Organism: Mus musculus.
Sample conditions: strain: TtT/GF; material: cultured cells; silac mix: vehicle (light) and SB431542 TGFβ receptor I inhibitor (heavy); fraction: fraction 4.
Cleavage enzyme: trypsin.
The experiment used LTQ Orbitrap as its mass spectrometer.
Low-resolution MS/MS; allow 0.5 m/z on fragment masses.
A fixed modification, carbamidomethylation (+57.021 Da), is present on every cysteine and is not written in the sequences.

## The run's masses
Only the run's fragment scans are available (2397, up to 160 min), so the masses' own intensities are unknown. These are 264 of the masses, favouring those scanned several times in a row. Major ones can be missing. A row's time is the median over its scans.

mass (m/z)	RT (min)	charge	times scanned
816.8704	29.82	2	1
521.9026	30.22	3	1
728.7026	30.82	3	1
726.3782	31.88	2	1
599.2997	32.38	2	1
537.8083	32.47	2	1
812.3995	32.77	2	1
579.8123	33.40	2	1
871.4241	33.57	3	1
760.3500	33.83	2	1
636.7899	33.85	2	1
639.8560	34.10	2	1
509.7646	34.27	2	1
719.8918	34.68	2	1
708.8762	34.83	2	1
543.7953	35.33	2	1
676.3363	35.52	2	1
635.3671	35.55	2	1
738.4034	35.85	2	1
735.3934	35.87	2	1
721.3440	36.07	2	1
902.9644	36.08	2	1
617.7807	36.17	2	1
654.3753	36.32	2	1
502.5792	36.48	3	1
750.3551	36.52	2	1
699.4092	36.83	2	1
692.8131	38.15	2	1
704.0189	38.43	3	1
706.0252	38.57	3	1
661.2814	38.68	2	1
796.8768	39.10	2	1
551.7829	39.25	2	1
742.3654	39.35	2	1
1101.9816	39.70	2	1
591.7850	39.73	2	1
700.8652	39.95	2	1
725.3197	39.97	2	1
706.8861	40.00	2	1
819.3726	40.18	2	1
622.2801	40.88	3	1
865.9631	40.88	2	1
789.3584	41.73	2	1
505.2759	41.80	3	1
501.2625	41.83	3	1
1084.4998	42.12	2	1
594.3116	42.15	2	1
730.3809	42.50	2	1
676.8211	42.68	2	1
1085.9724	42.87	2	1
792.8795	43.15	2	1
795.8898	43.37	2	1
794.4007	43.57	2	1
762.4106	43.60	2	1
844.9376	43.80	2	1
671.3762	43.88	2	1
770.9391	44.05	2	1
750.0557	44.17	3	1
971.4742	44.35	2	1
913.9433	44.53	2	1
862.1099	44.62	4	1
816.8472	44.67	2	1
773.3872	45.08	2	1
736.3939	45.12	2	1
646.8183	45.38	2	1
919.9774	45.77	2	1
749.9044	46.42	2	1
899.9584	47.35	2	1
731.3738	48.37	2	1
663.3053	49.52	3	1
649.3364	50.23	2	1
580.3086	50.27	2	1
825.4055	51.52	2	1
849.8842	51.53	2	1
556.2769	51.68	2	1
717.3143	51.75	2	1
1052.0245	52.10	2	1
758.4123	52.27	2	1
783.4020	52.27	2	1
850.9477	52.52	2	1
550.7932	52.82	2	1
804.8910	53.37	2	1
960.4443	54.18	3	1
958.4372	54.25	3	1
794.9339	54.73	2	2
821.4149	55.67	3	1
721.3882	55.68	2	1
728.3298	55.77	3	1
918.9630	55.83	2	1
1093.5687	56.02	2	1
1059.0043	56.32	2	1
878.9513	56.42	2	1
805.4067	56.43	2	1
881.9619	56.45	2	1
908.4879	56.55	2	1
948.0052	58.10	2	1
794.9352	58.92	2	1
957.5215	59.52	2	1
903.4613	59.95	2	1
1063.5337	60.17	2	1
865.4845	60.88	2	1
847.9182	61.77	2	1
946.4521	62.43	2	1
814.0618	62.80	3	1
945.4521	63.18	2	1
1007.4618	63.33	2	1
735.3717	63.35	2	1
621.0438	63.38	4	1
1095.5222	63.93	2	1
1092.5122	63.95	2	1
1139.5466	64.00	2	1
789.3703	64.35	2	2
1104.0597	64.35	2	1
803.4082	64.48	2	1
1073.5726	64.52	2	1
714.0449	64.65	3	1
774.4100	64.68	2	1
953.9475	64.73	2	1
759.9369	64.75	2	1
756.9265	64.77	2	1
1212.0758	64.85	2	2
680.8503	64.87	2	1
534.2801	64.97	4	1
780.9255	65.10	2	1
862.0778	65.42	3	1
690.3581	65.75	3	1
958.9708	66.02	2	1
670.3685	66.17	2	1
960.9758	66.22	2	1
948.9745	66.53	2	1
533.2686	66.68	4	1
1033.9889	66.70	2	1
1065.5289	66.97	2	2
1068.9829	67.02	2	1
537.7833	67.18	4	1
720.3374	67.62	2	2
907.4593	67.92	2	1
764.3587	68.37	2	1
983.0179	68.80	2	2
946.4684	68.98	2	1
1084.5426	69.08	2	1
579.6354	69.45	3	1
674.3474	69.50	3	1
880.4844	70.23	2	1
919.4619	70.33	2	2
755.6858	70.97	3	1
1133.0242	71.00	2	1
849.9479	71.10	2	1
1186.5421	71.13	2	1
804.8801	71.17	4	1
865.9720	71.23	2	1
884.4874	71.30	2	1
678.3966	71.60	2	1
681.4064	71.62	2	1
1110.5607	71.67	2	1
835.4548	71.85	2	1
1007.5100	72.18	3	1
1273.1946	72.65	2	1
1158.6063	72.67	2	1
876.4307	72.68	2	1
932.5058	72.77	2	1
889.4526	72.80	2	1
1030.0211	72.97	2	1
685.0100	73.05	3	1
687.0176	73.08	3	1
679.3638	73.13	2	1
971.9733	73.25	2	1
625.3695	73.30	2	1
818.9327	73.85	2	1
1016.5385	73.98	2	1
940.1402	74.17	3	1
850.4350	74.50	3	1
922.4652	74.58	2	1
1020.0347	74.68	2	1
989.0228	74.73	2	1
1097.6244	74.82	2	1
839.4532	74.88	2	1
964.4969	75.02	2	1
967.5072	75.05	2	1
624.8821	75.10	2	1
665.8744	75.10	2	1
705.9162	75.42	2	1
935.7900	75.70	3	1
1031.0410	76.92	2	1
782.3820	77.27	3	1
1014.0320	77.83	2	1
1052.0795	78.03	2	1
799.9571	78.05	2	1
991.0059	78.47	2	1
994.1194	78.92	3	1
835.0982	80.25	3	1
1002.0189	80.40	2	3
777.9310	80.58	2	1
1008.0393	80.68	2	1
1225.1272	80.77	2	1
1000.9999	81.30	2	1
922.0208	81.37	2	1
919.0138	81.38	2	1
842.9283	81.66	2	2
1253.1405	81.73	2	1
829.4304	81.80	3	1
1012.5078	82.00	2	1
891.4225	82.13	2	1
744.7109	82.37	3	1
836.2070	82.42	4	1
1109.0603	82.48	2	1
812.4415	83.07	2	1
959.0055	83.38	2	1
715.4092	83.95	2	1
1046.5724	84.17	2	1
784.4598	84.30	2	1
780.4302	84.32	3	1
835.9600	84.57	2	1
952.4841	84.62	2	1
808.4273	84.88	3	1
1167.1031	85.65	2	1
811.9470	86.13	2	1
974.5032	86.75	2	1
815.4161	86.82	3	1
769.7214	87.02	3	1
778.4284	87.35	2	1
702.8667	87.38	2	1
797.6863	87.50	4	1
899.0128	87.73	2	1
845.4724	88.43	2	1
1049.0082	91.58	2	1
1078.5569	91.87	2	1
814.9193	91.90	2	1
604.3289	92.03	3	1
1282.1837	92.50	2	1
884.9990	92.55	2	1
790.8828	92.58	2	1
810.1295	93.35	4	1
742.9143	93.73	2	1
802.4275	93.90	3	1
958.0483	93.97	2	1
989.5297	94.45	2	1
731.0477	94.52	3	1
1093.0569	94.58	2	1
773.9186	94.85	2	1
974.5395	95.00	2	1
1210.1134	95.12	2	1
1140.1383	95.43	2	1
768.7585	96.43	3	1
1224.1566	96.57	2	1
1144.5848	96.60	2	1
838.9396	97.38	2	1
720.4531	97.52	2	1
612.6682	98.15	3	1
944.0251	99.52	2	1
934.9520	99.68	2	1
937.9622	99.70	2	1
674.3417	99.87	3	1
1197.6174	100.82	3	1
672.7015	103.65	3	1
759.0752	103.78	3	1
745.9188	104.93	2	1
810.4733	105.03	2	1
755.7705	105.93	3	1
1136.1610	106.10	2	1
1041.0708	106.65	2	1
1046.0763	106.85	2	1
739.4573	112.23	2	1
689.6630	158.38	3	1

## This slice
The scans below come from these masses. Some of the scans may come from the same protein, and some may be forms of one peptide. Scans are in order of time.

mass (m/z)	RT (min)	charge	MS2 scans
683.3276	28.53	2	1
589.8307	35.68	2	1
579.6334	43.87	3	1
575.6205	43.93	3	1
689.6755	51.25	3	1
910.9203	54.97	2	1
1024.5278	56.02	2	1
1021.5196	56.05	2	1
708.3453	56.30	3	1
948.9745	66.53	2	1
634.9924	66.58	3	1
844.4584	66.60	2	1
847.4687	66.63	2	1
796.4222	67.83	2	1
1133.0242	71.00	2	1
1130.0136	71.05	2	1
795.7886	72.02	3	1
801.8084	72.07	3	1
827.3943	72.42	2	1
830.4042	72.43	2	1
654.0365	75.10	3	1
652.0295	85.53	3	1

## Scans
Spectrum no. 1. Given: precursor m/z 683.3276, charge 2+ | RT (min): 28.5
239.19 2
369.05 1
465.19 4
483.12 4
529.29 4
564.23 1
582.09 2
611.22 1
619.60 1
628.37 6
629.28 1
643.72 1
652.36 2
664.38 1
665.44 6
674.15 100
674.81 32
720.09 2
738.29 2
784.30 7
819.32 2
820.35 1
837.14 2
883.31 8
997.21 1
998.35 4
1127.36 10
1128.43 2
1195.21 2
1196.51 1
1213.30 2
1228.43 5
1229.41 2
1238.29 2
Match: HTEDVGVVCSEK[Label:13C(6)]
Confidence: almost certain
Peak identities: 369.05 y3 +SEK[Label:13C(6)], 529.29 y4 +C, 628.37 y5 +V, 784.30 y7 +GV, 883.31 y8 +V, 998.35 y9 +D, 1127.36 y10 +E, 1228.43 y11 +T, 483.12 b4, 582.09 b5 +V, 738.29 b7 +GV, 837.14 b8 +V, 465.19 b4-H2O, 720.09 b7-H2O, 819.32 b8-H2O, 1195.21 b11-H2O, 674.15 precursor-H2O 2+, 629.28 y5 iso1, 820.35 b8-H2O iso1, 1128.43 y10 iso1, 1229.41 y11 iso1

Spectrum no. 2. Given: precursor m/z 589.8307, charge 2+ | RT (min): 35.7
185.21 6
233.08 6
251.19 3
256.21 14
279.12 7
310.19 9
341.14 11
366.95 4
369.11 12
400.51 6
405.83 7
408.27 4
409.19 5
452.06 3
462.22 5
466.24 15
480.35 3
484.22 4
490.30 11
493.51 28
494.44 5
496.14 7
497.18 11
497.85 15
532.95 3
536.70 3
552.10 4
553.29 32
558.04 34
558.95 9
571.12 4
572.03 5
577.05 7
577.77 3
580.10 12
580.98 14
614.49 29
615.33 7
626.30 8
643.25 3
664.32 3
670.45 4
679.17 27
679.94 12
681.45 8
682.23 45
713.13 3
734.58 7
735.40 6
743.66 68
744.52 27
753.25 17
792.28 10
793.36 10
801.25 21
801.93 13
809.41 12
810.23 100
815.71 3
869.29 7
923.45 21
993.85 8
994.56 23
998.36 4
Match: LAAIQESGVER[Label:13C(6)]
Confidence: almost certain
Peak identities: 310.19 y2 +ER[Label:13C(6)], 409.19 y3 +V, 466.24 y4 +G, 553.29 y5 +S, 682.23 y6 +E, 810.23 y7 +Q, 405.83 y7 2+, 923.45 y8 +I, 462.22 y8 2+, 994.56 y9 +A, 497.85 y9 2+, 185.21 b2 +LA, 256.21 b3 +A, 369.11 b4 +I, 497.18 b5 +Q, 626.30 b6 +E, 869.29 b9 +SGV, 998.36 b10 +E, 664.32 y6-H2O, 792.28 y7-H2O, 793.36 y7-NH3, 480.35 b5-NH3, 753.25 b8-NH3, 341.14 a4, 580.98 precursor-H2O 2+

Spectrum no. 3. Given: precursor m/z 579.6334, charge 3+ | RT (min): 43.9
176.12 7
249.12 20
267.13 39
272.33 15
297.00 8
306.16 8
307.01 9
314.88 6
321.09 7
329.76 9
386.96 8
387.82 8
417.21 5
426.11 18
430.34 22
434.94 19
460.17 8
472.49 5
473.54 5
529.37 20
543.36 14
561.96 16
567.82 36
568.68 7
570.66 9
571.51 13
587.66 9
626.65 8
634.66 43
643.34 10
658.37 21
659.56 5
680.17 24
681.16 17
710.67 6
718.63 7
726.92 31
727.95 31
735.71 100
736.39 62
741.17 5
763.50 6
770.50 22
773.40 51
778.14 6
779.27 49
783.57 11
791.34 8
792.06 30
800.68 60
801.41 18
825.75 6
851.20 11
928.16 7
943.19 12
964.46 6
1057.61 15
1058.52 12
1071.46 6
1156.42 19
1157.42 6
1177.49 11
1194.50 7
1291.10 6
Match: HEWQVNGLDDIK[Label:13C(6)]DR[Label:13C(6)]
Confidence: almost certain
Peak identities: 430.34 y3 +K[Label:13C(6)]DR[Label:13C(6)], 543.36 y4 +I, 272.33 y4 2+, 658.37 y5 +D, 329.76 y5 2+, 773.40 y6 +D, 472.49 y8 2+ +GL, 1057.61 y9 +N, 529.37 y9 2+, 1156.42 y10 +V, 643.34 y11 2+ +Q, 735.71 y12 2+ +W, 800.68 y13 2+ +E, 267.13 b2 +HE, 680.17 b5 +WQV, 851.20 b7 +NG, 426.11 b7 2+, 964.46 b8 +L, 1194.50 b10 +DD, 779.27 b13 2+ +IK[Label:13C(6)]D, 726.92 y12-H2O 2+, 791.34 y13-H2O 2+, 249.12 b2-H2O, 417.21 b7-H2O 2+, 1177.49 b10-NH3, 659.56 y5 iso1, 1058.52 y9 iso1, 1157.42 y10 iso1

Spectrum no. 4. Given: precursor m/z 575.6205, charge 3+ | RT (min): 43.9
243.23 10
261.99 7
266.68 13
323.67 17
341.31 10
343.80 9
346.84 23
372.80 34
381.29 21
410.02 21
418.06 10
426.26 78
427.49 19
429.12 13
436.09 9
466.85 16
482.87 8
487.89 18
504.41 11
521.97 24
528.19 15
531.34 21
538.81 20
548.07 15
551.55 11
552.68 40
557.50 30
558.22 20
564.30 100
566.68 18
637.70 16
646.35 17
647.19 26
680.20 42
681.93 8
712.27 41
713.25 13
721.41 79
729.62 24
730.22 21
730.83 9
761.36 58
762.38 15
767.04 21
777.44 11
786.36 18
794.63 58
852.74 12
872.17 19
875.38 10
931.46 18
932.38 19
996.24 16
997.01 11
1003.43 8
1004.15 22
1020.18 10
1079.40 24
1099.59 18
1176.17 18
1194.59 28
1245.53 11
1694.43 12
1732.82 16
Against scan 3, the neutral mass is about 12.04 Da lighter. Shared peaks include scan 3's b5, b7 2+ and b10. Moved by the same mass, divided by the ion's charge: that scan's y3 to 418.06, y4 to 531.34, y5 to 646.35, y5 2+ to 323.67, y6 to 761.36.
Match: HEWQVNGLDDIKDR
Confidence: almost certain
Peak identities: 418.06 y3 +KDR, 531.34 y4 +I, 646.35 y5 +D, 323.67 y5 2+, 761.36 y6 +D, 381.29 y6 2+, 931.46 y8 +GL, 730.22 y12 2+, 794.63 y13 2+ +E, 680.20 b5, 426.26 b7 2+ +NG, 482.87 b8 2+ +L, 1079.40 b9 +D, 1194.59 b10 +D, 767.04 b13-H2O 2+, 762.38 y6 iso1

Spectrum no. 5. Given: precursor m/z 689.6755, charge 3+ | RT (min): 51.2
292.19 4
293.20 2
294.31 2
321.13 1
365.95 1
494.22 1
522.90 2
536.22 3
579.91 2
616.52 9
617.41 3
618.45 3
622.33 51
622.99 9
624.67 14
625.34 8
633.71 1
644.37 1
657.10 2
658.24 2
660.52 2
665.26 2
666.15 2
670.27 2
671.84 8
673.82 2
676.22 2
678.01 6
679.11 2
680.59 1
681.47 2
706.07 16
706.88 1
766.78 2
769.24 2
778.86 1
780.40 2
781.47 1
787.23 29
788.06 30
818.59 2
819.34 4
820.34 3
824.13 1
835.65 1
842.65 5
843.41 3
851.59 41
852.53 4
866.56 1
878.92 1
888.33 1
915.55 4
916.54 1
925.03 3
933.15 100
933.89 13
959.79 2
Match: AMYQYR[Label:13C(6)]PQNEDELELR[Label:13C(6)]
Confidence: almost certain
Peak identities: 536.22 y4, 624.67 y10 2+, 706.07 y11 2+ +R[Label:13C(6)], 787.23 y12 2+ +Y, 851.59 y13 2+ +Q, 933.15 y14 2+ +Y, 622.33 y14 3+, 819.34 b6, 522.90 b8 2+ +PQ

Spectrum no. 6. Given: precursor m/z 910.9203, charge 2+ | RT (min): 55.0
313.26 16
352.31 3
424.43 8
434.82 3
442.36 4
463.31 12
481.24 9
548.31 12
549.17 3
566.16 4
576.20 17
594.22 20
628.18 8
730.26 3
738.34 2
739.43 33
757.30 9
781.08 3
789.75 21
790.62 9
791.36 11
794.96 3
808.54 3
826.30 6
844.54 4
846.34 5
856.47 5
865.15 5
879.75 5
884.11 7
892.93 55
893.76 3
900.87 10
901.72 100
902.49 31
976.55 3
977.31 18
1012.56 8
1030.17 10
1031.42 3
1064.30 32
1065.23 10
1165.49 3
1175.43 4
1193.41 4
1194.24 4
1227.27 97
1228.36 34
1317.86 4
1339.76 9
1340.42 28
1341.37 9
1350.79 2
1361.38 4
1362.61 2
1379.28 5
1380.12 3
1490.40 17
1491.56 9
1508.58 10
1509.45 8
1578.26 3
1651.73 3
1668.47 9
Match: ELTHIYSGEYWECK[Label:13C(6)]
Confidence: almost certain
Peak identities: 313.26 y2 +CK[Label:13C(6)], 628.18 y4 +WE, 791.36 y5 +Y, 977.31 y7 +GE, 1064.30 y8 +S, 1227.27 y9 +Y, 1340.42 y10 +I, 789.75 y12 2+ +TH, 846.34 y13 2+ +L, 481.24 b4, 594.22 b5 +I, 757.30 b6 +Y, 844.54 b7 +S, 1030.17 b9 +GE, 1193.41 b10 +Y, 1508.58 b12 +WE, 1668.47 b13 +C, 730.26 y11-H2O 2+, 463.31 b4-H2O, 576.20 b5-H2O, 826.30 b7-H2O, 1012.56 b9-H2O, 1175.43 b10-H2O, 1361.38 b11-H2O, 1490.40 b12-H2O, 566.16 a5, 1165.49 a10, 739.43 y11 2+ or b6-H2O, 901.72 precursor-H2O 2+, 1065.23 y8 iso1, 1194.24 b10 iso1, 1228.36 y9 iso1, 1341.37 y10 iso1, 1491.56 b12-H2O iso1, 1509.45 b12 iso1

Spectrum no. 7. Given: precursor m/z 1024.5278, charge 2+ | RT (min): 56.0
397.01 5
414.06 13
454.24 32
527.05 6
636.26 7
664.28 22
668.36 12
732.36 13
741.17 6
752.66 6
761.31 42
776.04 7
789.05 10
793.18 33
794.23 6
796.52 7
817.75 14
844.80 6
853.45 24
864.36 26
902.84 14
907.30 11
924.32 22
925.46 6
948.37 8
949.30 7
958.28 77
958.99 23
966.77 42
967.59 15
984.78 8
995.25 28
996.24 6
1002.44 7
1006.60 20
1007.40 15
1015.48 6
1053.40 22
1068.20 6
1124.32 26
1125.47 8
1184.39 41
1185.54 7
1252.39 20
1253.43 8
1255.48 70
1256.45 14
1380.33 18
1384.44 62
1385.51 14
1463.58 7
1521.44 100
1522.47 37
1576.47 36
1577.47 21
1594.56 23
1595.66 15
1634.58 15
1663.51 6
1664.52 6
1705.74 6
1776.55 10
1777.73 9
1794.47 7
Match: DQVAIHEAMEQQTISITK[Label:13C(6)]
Confidence: almost certain
Peak identities: 454.24 y4, 668.36 y6 +TI, 924.32 y8 +QQ, 1053.40 y9 +E, 1184.39 y10 +M, 1255.48 y11 +A, 1384.44 y12 +E, 1521.44 y13 +H, 761.31 y13 2+, 1634.58 y14 +I, 817.75 y14 2+, 1705.74 y15 +A, 853.45 y15 2+, 902.84 y16 2+ +V, 966.77 y17 2+ +Q, 414.06 b4, 527.05 b5 +I, 664.28 b6 +H, 793.18 b7 +E, 864.36 b8 +A, 995.25 b9 +M, 1124.32 b10 +E, 1252.39 b11 +Q, 1380.33 b12 +Q, 741.17 b13 2+ +T, 1594.56 b14 +I, 948.37 b17 2+ +SIT, 907.30 y8-NH3, 397.01 b4-NH3, 776.04 b7-NH3, 1463.58 b13-H2O, 1576.47 b14-H2O, 1663.51 b15-H2O, 636.26 a6, 1015.48 precursor-H2O 2+, 794.23 b7 iso1, 925.46 y8 iso1, 996.24 b9 iso1, 1125.47 b10 iso1, 1185.54 y10 iso1, 1253.43 b11 iso1, 1256.45 y11 iso1, 1385.51 y12 iso1, 1522.47 y13 iso1, 1577.47 b14-H2O iso1, 1595.66 b14 iso1

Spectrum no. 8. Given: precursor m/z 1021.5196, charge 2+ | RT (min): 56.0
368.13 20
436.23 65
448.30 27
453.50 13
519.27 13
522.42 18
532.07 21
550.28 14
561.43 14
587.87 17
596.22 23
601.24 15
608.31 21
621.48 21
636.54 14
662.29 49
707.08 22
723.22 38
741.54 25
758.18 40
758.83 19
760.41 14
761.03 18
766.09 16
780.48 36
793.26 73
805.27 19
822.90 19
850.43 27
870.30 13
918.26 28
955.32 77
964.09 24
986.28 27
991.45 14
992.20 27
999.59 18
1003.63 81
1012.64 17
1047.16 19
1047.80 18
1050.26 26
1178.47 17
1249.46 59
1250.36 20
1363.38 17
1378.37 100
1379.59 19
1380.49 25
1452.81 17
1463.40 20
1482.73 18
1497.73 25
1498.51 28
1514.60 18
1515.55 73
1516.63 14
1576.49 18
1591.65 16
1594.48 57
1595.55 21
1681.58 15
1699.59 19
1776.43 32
Relative to scan 7, this peptide measures about 6.02 Da lighter. Recurring here: that scan's b7, b12 and b14. Moved by the same mass: that scan's y6 to 662.29, y8 to 918.26, y10 to 1178.47, y11 to 1249.46, y12 to 1378.37.
Match: DQVAIHEAMEQQTISITK
Confidence: almost certain
Peak identities: 662.29 y6, 918.26 y8 +QQ, 1178.47 y10 +ME, 1249.46 y11 +A, 1378.37 y12 +E, 1515.55 y13 +H, 758.18 y13 2+, 1699.59 y15 +AI, 850.43 y15 2+, 964.09 y17 2+ +QV, 793.26 b7, 1380.49 b12, 1594.48 b14 +TI, 1681.58 b15 +S, 1498.51 y13-NH3, 1363.38 b12-NH3, 1463.40 b13-H2O, 1576.49 b14-H2O, 1012.64 precursor-H2O 2+, 1250.36 y11 iso1, 1516.63 y13 iso1, 1595.55 b14 iso1

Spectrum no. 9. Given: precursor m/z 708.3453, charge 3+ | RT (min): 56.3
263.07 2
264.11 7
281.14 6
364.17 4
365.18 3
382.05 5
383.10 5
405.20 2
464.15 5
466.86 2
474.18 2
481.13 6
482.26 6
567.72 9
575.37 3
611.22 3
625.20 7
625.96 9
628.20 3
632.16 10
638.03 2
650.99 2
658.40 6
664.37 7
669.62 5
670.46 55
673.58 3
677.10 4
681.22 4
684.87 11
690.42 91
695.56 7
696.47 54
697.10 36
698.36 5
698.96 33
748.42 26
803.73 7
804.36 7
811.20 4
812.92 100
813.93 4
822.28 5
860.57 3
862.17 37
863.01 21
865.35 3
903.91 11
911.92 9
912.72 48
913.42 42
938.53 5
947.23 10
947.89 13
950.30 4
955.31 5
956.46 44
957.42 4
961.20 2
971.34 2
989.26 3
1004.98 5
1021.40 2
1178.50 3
Match: NPSTVEVFDLAQSNSEHSR[Label:13C(6)]
Confidence: almost certain
Peak identities: 405.20 y3 +HSR[Label:13C(6)], 822.28 y7, 950.30 y8 +Q, 1021.40 y9 +A, 567.72 y10 2+ +L, 625.20 y11 2+ +D, 698.96 y12 2+ +F, 748.42 y13 2+ +V, 812.92 y14 2+ +E, 862.17 y15 2+ +V, 912.72 y16 2+ +T, 956.46 y17 2+ +S, 1004.98 y18 2+ +P, 670.46 y18 3+, 628.20 b6, 903.91 y16-H2O 2+, 632.16 y17-H2O 3+, 281.14 b3-H2O, 947.89 y17-H2O 2+ or y17-NH3 2+

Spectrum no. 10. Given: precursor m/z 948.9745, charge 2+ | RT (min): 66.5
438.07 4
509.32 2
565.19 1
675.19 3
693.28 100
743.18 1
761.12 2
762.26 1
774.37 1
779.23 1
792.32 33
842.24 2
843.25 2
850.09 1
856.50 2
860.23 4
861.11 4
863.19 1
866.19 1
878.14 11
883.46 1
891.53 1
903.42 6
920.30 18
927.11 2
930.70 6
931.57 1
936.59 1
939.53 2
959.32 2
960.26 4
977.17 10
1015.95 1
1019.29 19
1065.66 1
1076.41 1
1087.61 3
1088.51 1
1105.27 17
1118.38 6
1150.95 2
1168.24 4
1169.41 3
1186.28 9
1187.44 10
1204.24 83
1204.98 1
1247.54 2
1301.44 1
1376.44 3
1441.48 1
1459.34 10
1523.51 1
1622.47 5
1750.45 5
Match: NASTFEEVVQVPSAYQK
Confidence: almost certain
Peak identities: 438.07 y3 +YQK, 693.28 y6 +PSA, 792.32 y7 +V, 920.30 y8 +Q, 1019.29 y9 +V, 1118.38 y10 +V, 1247.54 y11 +E, 1376.44 y12 +E, 856.50 y15 2+ +STF, 878.14 b8, 977.17 b9 +V, 1105.27 b10 +Q, 1204.24 b11 +V, 1301.44 b12 +P, 1459.34 b14 +SA, 1622.47 b15 +Y, 1750.45 b16 +Q, 675.19 y6-H2O, 860.23 b8-H2O, 959.32 b9-H2O, 960.26 b9-NH3, 1186.28 b11-H2O, 1187.44 b11-NH3

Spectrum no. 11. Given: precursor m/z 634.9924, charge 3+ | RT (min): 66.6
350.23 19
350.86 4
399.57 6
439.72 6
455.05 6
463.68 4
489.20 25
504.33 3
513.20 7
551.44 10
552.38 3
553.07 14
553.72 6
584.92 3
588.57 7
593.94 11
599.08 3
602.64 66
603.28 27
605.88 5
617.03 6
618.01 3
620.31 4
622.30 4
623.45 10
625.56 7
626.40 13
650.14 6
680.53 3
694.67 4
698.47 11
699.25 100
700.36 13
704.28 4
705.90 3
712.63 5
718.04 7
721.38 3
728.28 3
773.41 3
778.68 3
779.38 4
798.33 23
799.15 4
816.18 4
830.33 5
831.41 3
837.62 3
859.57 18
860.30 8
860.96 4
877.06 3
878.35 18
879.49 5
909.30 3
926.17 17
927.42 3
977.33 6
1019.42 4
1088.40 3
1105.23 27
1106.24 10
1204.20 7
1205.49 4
Compared with scan 10, the neutral mass is about 6.02 Da heavier. The peaks in common include that scan's b8, b9 and b10. Shifted by that mass, divided by the ion's charge: that scan's y6 to 699.25, y7 to 798.33, y8 to 926.17, y15 2+ to 859.57.
Match: NASTFEEVVQVPSAYQK[Label:13C(6)]
Confidence: almost certain
Peak identities: 699.25 y6, 350.23 y6 2+, 798.33 y7 +V, 926.17 y8 +Q, 463.68 y8 2+, 513.20 y9 2+ +V, 859.57 y15 2+, 650.14 b6, 779.38 b7 +E, 878.35 b8 +V, 439.72 b8 2+, 977.33 b9 +V, 489.20 b9 2+, 1105.23 b10 +Q, 553.07 b10 2+, 602.64 b11 2+ +V, 593.94 b11-H2O 2+, 700.36 y6 iso1, 799.15 y7 iso1, 879.49 b8 iso1, 1106.24 b10 iso1

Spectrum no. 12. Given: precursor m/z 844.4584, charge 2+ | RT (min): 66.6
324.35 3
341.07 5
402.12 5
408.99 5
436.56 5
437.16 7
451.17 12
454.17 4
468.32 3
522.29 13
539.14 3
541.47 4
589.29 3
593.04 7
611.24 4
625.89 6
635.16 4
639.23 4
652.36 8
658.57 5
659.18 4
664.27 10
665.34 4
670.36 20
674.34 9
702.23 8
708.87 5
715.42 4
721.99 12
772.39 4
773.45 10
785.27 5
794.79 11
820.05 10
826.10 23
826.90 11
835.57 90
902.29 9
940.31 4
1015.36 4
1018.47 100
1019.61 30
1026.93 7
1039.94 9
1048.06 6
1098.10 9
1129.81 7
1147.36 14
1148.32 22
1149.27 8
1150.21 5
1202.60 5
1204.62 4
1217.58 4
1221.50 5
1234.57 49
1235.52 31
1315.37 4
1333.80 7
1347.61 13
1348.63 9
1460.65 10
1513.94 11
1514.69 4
Match: QVLLSEPQEAAALYR
Confidence: almost certain
Peak identities: 451.17 y3 +LYR, 522.29 y4 +A, 664.27 y6 +AA, 1018.47 y9 +PQE, 1147.36 y10 +E, 1234.57 y11 +S, 1347.61 y12 +L, 674.34 y12 2+, 1460.65 y13 +L, 341.07 b3 +QVL, 454.17 b4 +L, 670.36 b6 +SE, 1217.58 y11-NH3, 721.99 y13-H2O 2+, 437.16 b4-NH3, 652.36 b6-H2O, 835.57 precursor-H2O 2+, 665.34 y6 iso1, 1019.61 y9 iso1, 1235.52 y11 iso1, 1348.63 y12 iso1

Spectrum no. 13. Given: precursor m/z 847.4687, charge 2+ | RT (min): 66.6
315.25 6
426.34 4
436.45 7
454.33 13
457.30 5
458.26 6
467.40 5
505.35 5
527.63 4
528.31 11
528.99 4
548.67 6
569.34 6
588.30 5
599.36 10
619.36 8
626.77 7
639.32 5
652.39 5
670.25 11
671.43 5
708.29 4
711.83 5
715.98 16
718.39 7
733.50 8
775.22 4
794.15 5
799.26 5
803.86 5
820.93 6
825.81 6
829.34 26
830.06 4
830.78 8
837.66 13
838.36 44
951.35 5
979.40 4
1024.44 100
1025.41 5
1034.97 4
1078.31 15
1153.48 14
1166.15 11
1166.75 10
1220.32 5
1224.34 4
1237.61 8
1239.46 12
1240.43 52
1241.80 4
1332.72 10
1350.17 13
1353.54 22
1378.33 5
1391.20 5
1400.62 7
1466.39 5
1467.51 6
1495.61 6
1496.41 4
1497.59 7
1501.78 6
Compared with scan 12, this peptide measures about 6.02 Da heavier. The peaks in common include that scan's b4. Moved by the same mass: that scan's y3 to 457.30, y4 to 528.31, y9 to 1024.44, y10 to 1153.48, y11 to 1240.43.
Match: QVLLSEPQEAAALYR[Label:13C(6)]
Confidence: almost certain
Peak identities: 457.30 y3 +LYR[Label:13C(6)], 528.31 y4 +A, 599.36 y5 +A, 799.26 y7 +EA, 1024.44 y9 +PQ, 1153.48 y10 +E, 1240.43 y11 +S, 1353.54 y12 +L, 454.33 b4, 1166.75 b11, 1237.61 b12 +A, 1078.31 b10-NH3, 1332.72 b13-H2O, 1495.61 b14-H2O, 426.34 a4, 670.25 y6 or b6, 838.36 precursor-H2O 2+, 1025.41 y9 iso1

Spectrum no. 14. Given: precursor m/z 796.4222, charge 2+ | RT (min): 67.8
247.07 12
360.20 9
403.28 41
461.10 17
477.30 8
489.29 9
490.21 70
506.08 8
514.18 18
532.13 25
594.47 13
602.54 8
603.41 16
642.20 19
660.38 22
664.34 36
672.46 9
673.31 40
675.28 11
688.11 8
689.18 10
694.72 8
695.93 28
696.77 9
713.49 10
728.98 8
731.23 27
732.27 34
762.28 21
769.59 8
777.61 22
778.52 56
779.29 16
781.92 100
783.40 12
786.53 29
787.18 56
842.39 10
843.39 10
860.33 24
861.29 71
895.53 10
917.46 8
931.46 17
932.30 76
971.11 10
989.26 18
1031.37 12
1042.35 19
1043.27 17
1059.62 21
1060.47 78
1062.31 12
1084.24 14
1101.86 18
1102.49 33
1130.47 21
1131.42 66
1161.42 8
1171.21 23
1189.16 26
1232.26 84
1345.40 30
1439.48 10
Match: VFLTAQAEELSSYK[Label:13C(6)]
Confidence: almost certain
Peak identities: 403.28 y3 +SYK[Label:13C(6)], 490.21 y4 +S, 732.27 y6 +EL, 861.29 y7 +E, 932.30 y8 +A, 1060.47 y9 +Q, 1131.42 y10 +A, 1345.40 y12 +LT, 673.31 y12 2+, 247.07 b2 +VF, 360.20 b3 +L, 461.10 b4 +T, 532.13 b5 +A, 660.38 b6 +Q, 731.23 b7 +A, 860.33 b8 +E, 989.26 b9 +E, 1102.49 b10 +L, 1439.48 b13 +SSY, 1042.35 y9-H2O, 664.34 y12-H2O 2+, 514.18 b5-H2O, 642.20 b6-H2O, 842.39 b8-H2O, 843.39 b8-NH3 or y7-H2O, 787.18 precursor-H2O 2+

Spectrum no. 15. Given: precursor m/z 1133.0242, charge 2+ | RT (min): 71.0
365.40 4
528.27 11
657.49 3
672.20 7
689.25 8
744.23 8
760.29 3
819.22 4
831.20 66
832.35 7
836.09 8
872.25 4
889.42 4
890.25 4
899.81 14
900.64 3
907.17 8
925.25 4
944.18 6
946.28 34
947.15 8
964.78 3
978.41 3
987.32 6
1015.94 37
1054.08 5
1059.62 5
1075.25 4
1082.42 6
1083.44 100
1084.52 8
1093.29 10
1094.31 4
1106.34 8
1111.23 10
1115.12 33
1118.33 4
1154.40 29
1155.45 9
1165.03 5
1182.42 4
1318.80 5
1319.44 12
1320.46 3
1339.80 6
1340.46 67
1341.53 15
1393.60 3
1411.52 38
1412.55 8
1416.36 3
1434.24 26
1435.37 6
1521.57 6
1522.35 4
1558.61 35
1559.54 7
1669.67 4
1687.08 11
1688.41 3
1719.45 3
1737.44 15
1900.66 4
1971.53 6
Match: SFGSAQEFAWAHDSSEYAIR[Label:13C(6)]
Confidence: almost certain
Peak identities: 528.27 y4, 744.23 y6 +SE, 831.20 y7 +S, 946.28 y8 +D, 1083.44 y9 +H, 1154.40 y10 +A, 1340.46 y11 +W, 1411.52 y12 +A, 1558.61 y13 +F, 987.32 y17 2+, 1015.94 y18 2+ +G, 925.25 b9, 1111.23 b10 +W, 1182.42 b11 +A, 1319.44 b12 +H, 1521.57 b14 +DS, 1737.44 b16 +SE, 1900.66 b17 +Y, 1971.53 b18 +A, 1393.60 y12-H2O, 1669.67 y14-H2O, 978.41 y17-H2O 2+, 689.25 b7-H2O, 836.09 b8-H2O, 907.17 b9-H2O, 1093.29 b10-H2O, 1416.36 b13-H2O, 1719.45 b16-H2O, 899.81 y15-H2O 2+ or y15-NH3 2+, 832.35 y7 iso1, 947.15 y8 iso1, 1084.52 y9 iso1, 1155.45 y10 iso1, 1320.46 b12 iso1, 1341.53 y11 iso1, 1412.55 y12 iso1, 1559.54 y13 iso1

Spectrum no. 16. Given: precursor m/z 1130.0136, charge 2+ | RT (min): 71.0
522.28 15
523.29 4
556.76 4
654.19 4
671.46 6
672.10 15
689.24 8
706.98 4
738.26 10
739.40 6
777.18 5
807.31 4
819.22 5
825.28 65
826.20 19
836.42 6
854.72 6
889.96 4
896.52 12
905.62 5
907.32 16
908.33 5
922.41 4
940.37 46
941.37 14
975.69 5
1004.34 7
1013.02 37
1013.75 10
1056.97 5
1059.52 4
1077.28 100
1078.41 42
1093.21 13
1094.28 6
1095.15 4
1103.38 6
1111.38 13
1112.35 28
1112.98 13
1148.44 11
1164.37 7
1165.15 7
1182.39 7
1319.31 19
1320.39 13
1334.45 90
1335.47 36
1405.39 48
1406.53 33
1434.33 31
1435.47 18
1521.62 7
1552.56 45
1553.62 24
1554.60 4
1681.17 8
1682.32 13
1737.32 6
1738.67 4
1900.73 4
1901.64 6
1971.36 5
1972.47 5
Against scan 15, this peptide measures about 6.02 Da lighter. The peaks in common include that scan's b10, b11, b12, b14 and b17. Moved by the same mass: scan 15's y4 to 522.28, y6 to 738.26, y7 to 825.28, y8 to 940.37, y9 to 1077.28.
Match: SFGSAQEFAWAHDSSEYAIR
Confidence: almost certain
Peak identities: 522.28 y4, 738.26 y6 +SE, 825.28 y7 +S, 940.37 y8 +D, 1077.28 y9 +H, 1148.44 y10 +A, 1334.45 y11 +W, 1405.39 y12 +A, 1552.56 y13 +F, 1013.02 y18 2+, 706.98 b7, 1111.38 b10 +FAW, 1182.39 b11 +A, 1319.31 b12 +H, 1434.33 b13 +D, 1521.62 b14 +S, 1900.73 b17 +SEY, 807.31 y7-H2O, 922.41 y8-H2O, 1059.52 y9-H2O, 896.52 y15-H2O 2+, 689.24 b7-H2O, 907.32 b9-H2O, 1093.21 b10-H2O, 1164.37 b11-H2O, 523.29 y4 iso1, 739.40 y6 iso1, 941.37 y8 iso1, 1078.41 y9 iso1, 1320.39 b12 iso1, 1335.47 y11 iso1, 1406.53 y12 iso1, 1435.47 b13 iso1, 1553.62 y13 iso1

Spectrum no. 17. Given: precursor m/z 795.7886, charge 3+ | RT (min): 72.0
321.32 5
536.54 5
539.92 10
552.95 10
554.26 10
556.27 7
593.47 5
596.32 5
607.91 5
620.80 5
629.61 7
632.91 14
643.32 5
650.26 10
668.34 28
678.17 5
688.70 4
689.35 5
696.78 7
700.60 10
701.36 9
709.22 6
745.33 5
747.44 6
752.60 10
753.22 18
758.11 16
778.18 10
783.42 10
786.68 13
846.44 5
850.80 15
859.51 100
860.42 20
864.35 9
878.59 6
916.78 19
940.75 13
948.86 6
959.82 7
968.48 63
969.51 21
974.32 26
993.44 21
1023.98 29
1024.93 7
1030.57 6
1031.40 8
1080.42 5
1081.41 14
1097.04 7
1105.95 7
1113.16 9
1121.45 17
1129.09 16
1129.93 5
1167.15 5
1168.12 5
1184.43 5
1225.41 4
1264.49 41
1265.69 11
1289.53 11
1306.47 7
Match: KPLVDDPVEKPAQPIEVLLER
Confidence: almost certain
Peak identities: 968.48 y8, 1264.49 y11 +PAQ, 632.91 y11 2+, 696.78 y12 2+ +K, 859.51 y15 2+ +PVE, 916.78 y16 2+ +D, 974.32 y17 2+ +D, 1023.98 y18 2+ +V, 1080.42 y19 2+ +L, 1129.09 y20 2+ +P, 753.22 y20 3+, 668.34 b6, 864.35 b8 +PV, 993.44 b9 +E, 1121.45 b10 +K, 1289.53 b12 +PA, 709.22 b13 2+ +Q, 1105.95 b20 2+, 846.44 b8-H2O, 1097.04 b20-H2O 2+, 650.26 b6-H2O or y17 3+, 758.11 y6 or b14 2+, 969.51 y8 iso1, 1265.69 y11 iso1

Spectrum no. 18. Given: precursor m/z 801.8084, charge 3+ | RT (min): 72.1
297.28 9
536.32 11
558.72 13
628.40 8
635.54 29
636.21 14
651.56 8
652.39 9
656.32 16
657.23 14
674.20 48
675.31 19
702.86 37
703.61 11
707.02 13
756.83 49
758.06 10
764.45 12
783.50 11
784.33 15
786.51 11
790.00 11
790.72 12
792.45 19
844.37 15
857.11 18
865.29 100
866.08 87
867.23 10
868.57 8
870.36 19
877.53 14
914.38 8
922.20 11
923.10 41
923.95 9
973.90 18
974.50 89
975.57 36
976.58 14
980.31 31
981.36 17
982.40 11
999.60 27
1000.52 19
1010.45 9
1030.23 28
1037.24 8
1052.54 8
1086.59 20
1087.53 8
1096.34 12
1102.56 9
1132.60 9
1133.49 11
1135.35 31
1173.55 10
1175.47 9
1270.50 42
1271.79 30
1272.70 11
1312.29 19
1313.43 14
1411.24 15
Match: K[Label:13C(6)]PLVDDPVEK[Label:13C(6)]PAQPIEVLLER[Label:13C(6)]
Confidence: almost certain
Peak identities: 536.32 y4, 764.45 y6 +EV, 877.53 y7 +I, 974.50 y8 +P, 1102.56 y9 +Q, 1173.55 y10 +A, 1270.50 y11 +P, 636.21 y11 2+, 702.86 y12 2+ +K[Label:13C(6)], 865.29 y15 2+ +PVE, 923.10 y16 2+ +D, 980.31 y17 2+ +D, 1030.23 y18 2+ +V, 1086.59 y19 2+ +L, 1135.35 y20 2+ +P, 674.20 b6, 870.36 b8 +PV, 999.60 b9 +E, 1133.49 b10 +K[Label:13C(6)], 651.56 b12 2+ +PA, 656.32 b6-H2O, 675.31 b6 iso1, 975.57 y8 iso1, 1000.52 b9 iso1

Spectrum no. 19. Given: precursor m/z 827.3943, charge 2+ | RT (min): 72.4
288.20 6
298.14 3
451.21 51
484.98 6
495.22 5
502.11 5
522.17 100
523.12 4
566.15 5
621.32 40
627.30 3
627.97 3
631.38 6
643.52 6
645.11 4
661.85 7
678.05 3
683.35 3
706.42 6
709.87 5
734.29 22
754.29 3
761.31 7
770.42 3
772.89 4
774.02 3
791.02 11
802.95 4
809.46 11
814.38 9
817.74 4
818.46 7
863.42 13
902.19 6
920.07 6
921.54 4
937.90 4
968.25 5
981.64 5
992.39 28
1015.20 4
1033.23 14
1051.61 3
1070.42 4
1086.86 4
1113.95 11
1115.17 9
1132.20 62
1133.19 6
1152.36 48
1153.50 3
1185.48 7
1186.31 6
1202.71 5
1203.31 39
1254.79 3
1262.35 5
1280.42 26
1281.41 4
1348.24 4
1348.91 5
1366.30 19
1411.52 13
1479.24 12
Match: GGQMQCEELVAYLR
Confidence: almost certain
Peak identities: 288.20 y2 +LR, 451.21 y3 +Y, 522.17 y4 +A, 621.32 y5 +V, 734.29 y6 +L, 863.42 y7 +E, 992.39 y8 +E, 1152.36 y9 +C, 1280.42 y10 +Q, 1411.52 y11 +M, 770.42 y12 2+ +Q, 502.11 b5, 791.02 b7 +CE, 920.07 b8 +E, 1033.23 b9 +L, 1132.20 b10 +V, 1203.31 b11 +A, 1366.30 b12 +Y, 1479.24 b13 +L, 1262.35 y10-H2O, 484.98 b5-NH3, 645.11 b6-NH3, 902.19 b8-H2O, 1015.20 b9-H2O, 1348.24 b12-H2O, 523.12 y4 iso1, 1133.19 b10 iso1, 1153.50 y9 iso1, 1281.41 y10 iso1

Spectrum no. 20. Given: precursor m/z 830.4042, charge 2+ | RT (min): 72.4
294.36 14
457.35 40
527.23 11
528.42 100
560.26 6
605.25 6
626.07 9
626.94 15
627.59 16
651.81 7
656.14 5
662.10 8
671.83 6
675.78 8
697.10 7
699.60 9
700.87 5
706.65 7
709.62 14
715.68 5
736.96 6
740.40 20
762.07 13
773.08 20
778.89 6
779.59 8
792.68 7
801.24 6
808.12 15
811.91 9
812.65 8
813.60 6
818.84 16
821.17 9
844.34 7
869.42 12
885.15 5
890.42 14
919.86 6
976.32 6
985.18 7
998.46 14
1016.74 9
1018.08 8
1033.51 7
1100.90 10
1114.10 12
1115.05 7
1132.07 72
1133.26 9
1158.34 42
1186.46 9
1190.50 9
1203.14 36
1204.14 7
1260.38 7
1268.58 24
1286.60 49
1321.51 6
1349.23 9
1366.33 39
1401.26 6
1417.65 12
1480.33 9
Relative to scan 19, the neutral mass is about 6.02 Da heavier. The peaks in common include scan 19's b9, b11 and b12. Moved by the same mass: scan 19's y2 to 294.36, y3 to 457.35, y4 to 528.42, y6 to 740.40, y7 to 869.42.
Match: GGQMQCEELVAYLR[Label:13C(6)]
Confidence: almost certain
Peak identities: 294.36 y2 +LR[Label:13C(6)], 457.35 y3 +Y, 528.42 y4 +A, 740.40 y6 +LV, 869.42 y7 +E, 998.46 y8 +E, 1158.34 y9 +C, 1286.60 y10 +Q, 1417.65 y11 +M, 709.62 y11 2+, 662.10 b6, 1033.51 b9 +EEL, 1203.14 b11 +VA, 1366.33 b12 +Y, 1268.58 y10-H2O, 1186.46 b11-NH3, 773.08 b7-H2O or y12 2+, 821.17 precursor-H2O 2+, 1204.14 b11 iso1

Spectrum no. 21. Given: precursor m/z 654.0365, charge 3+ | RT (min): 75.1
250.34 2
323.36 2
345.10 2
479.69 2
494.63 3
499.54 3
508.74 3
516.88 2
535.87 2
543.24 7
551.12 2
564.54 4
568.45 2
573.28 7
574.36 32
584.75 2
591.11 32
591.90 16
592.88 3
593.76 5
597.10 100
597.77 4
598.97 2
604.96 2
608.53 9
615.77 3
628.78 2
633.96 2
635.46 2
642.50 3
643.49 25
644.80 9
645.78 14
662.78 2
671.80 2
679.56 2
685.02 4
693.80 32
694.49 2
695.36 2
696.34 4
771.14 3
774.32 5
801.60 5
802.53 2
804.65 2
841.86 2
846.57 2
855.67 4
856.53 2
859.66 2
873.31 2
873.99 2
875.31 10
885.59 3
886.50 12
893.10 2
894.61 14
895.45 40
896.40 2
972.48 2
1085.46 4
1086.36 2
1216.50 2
Match: VAPDEHPILLTEAPLNPK[Label:13C(6)]
Confidence: almost certain
Peak identities: 574.36 y5, 774.32 y7 +EA, 875.31 y8 +T, 494.63 y9 2+ +L, 895.45 y16 2+, 597.10 y16 3+, 972.48 b9, 1085.46 b10 +L, 543.24 b10 2+, 593.76 b11 2+ +T, 693.80 b13 2+ +EA, 886.50 y16-H2O 2+, 1086.36 b10 iso1

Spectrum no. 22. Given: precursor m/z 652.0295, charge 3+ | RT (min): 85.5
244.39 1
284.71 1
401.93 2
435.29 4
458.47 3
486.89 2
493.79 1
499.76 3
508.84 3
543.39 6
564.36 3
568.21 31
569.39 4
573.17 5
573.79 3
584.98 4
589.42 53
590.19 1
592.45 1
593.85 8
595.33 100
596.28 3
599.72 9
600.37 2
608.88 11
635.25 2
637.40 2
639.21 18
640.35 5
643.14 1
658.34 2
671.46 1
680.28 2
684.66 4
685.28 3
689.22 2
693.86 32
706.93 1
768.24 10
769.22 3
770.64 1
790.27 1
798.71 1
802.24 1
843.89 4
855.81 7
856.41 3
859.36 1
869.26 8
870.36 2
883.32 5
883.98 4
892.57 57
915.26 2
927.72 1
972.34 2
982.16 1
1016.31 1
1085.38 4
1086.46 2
Match: VAPEEHPVLLTEAPLNPK
Confidence: more likely than not
Alternatives: VAPDEHPILLTEAPLNPK (less likely)
More than one peptide fits the precursor and some of the fragments.
Peak identities, assuming the first: 568.21 y5, 639.21 y6 +A, 768.24 y7 +E, 869.26 y8 +T, 435.29 y8 2+, 843.89 y15 2+, 892.57 y16 2+ +P, 595.33 y16 3+, 972.34 b9, 1085.38 b10 +L, 543.39 b10 2+, 593.85 b11 2+ +T, 693.86 b13 2+ +EA, 855.81 b16 2+ +PLN, 637.40 y12-H2O 2+, 883.32 y16-H2O 2+, 684.66 b13-H2O 2+, 569.39 y5 iso1, 640.35 y6 iso1, 769.22 y7 iso1, 870.36 y8 iso1, 1086.46 b10 iso1

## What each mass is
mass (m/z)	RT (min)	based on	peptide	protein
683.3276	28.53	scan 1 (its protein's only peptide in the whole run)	HTEDVGVVCSEK[Label:13C(6)]	Loxl2 (rests on one peptide)
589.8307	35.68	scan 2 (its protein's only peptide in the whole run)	LAAIQESGVER[Label:13C(6)]	Psmb6 (rests on one peptide)
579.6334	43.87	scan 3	HEWQVNGLDDIK[Label:13C(6)]DR[Label:13C(6)]	Cfl2
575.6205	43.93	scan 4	HEWQVNGLDDIKDR	Cfl2
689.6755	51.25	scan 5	AMYQYR[Label:13C(6)]PQNEDELELR[Label:13C(6)]	Sorbs3
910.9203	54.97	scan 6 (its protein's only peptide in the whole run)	ELTHIYSGEYWECK[Label:13C(6)]	Osbp (rests on one peptide)
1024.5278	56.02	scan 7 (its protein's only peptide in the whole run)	DQVAIHEAMEQQTISITK[Label:13C(6)]	Mcm6 (rests on one peptide)
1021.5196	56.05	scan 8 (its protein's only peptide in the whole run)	DQVAIHEAMEQQTISITK	Mcm6 (rests on one peptide)
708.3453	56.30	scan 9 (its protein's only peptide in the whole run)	NPSTVEVFDLAQSNSEHSR[Label:13C(6)]	Pfas (rests on one peptide)
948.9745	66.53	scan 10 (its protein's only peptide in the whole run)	NASTFEEVVQVPSAYQK	Cttn (rests on one peptide)
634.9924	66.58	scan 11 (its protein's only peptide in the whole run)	NASTFEEVVQVPSAYQK[Label:13C(6)]	Cttn (rests on one peptide)
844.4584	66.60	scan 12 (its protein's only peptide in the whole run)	QVLLSEPQEAAALYR	Apeh (rests on one peptide)
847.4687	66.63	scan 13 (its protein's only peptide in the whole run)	QVLLSEPQEAAALYR[Label:13C(6)]	Apeh (rests on one peptide)
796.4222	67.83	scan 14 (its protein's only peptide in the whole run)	VFLTAQAEELSSYK[Label:13C(6)]	Snx7 (rests on one peptide)
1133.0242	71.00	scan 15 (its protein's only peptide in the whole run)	SFGSAQEFAWAHDSSEYAIR[Label:13C(6)]	Copb2 (rests on one peptide)
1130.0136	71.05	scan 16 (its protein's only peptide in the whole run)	SFGSAQEFAWAHDSSEYAIR	Copb2 (rests on one peptide)
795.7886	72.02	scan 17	KPLVDDPVEKPAQPIEVLLER	Sorbs3
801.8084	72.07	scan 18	K[Label:13C(6)]PLVDDPVEK[Label:13C(6)]PAQPIEVLLER[Label:13C(6)]	Sorbs3
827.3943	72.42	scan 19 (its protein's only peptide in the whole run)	GGQMQCEELVAYLR	Itgav (rests on one peptide)
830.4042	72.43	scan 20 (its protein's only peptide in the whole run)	GGQMQCEELVAYLR[Label:13C(6)]	Itgav (rests on one peptide)
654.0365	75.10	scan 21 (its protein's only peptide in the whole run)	VAPDEHPILLTEAPLNPK[Label:13C(6)]	Actbl2 (rests on one peptide)
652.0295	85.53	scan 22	VAPEEHPVLLTEAPLNPK (uncertain)	Actg1 (or a close relative), if the peptide is right

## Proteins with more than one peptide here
- Scans 5, 17 and 18: 2 peptides of Vinexin (Sorbs3, Q9R1Z8). These scans cover residues 315-335 and 681-696 of its 733 residues.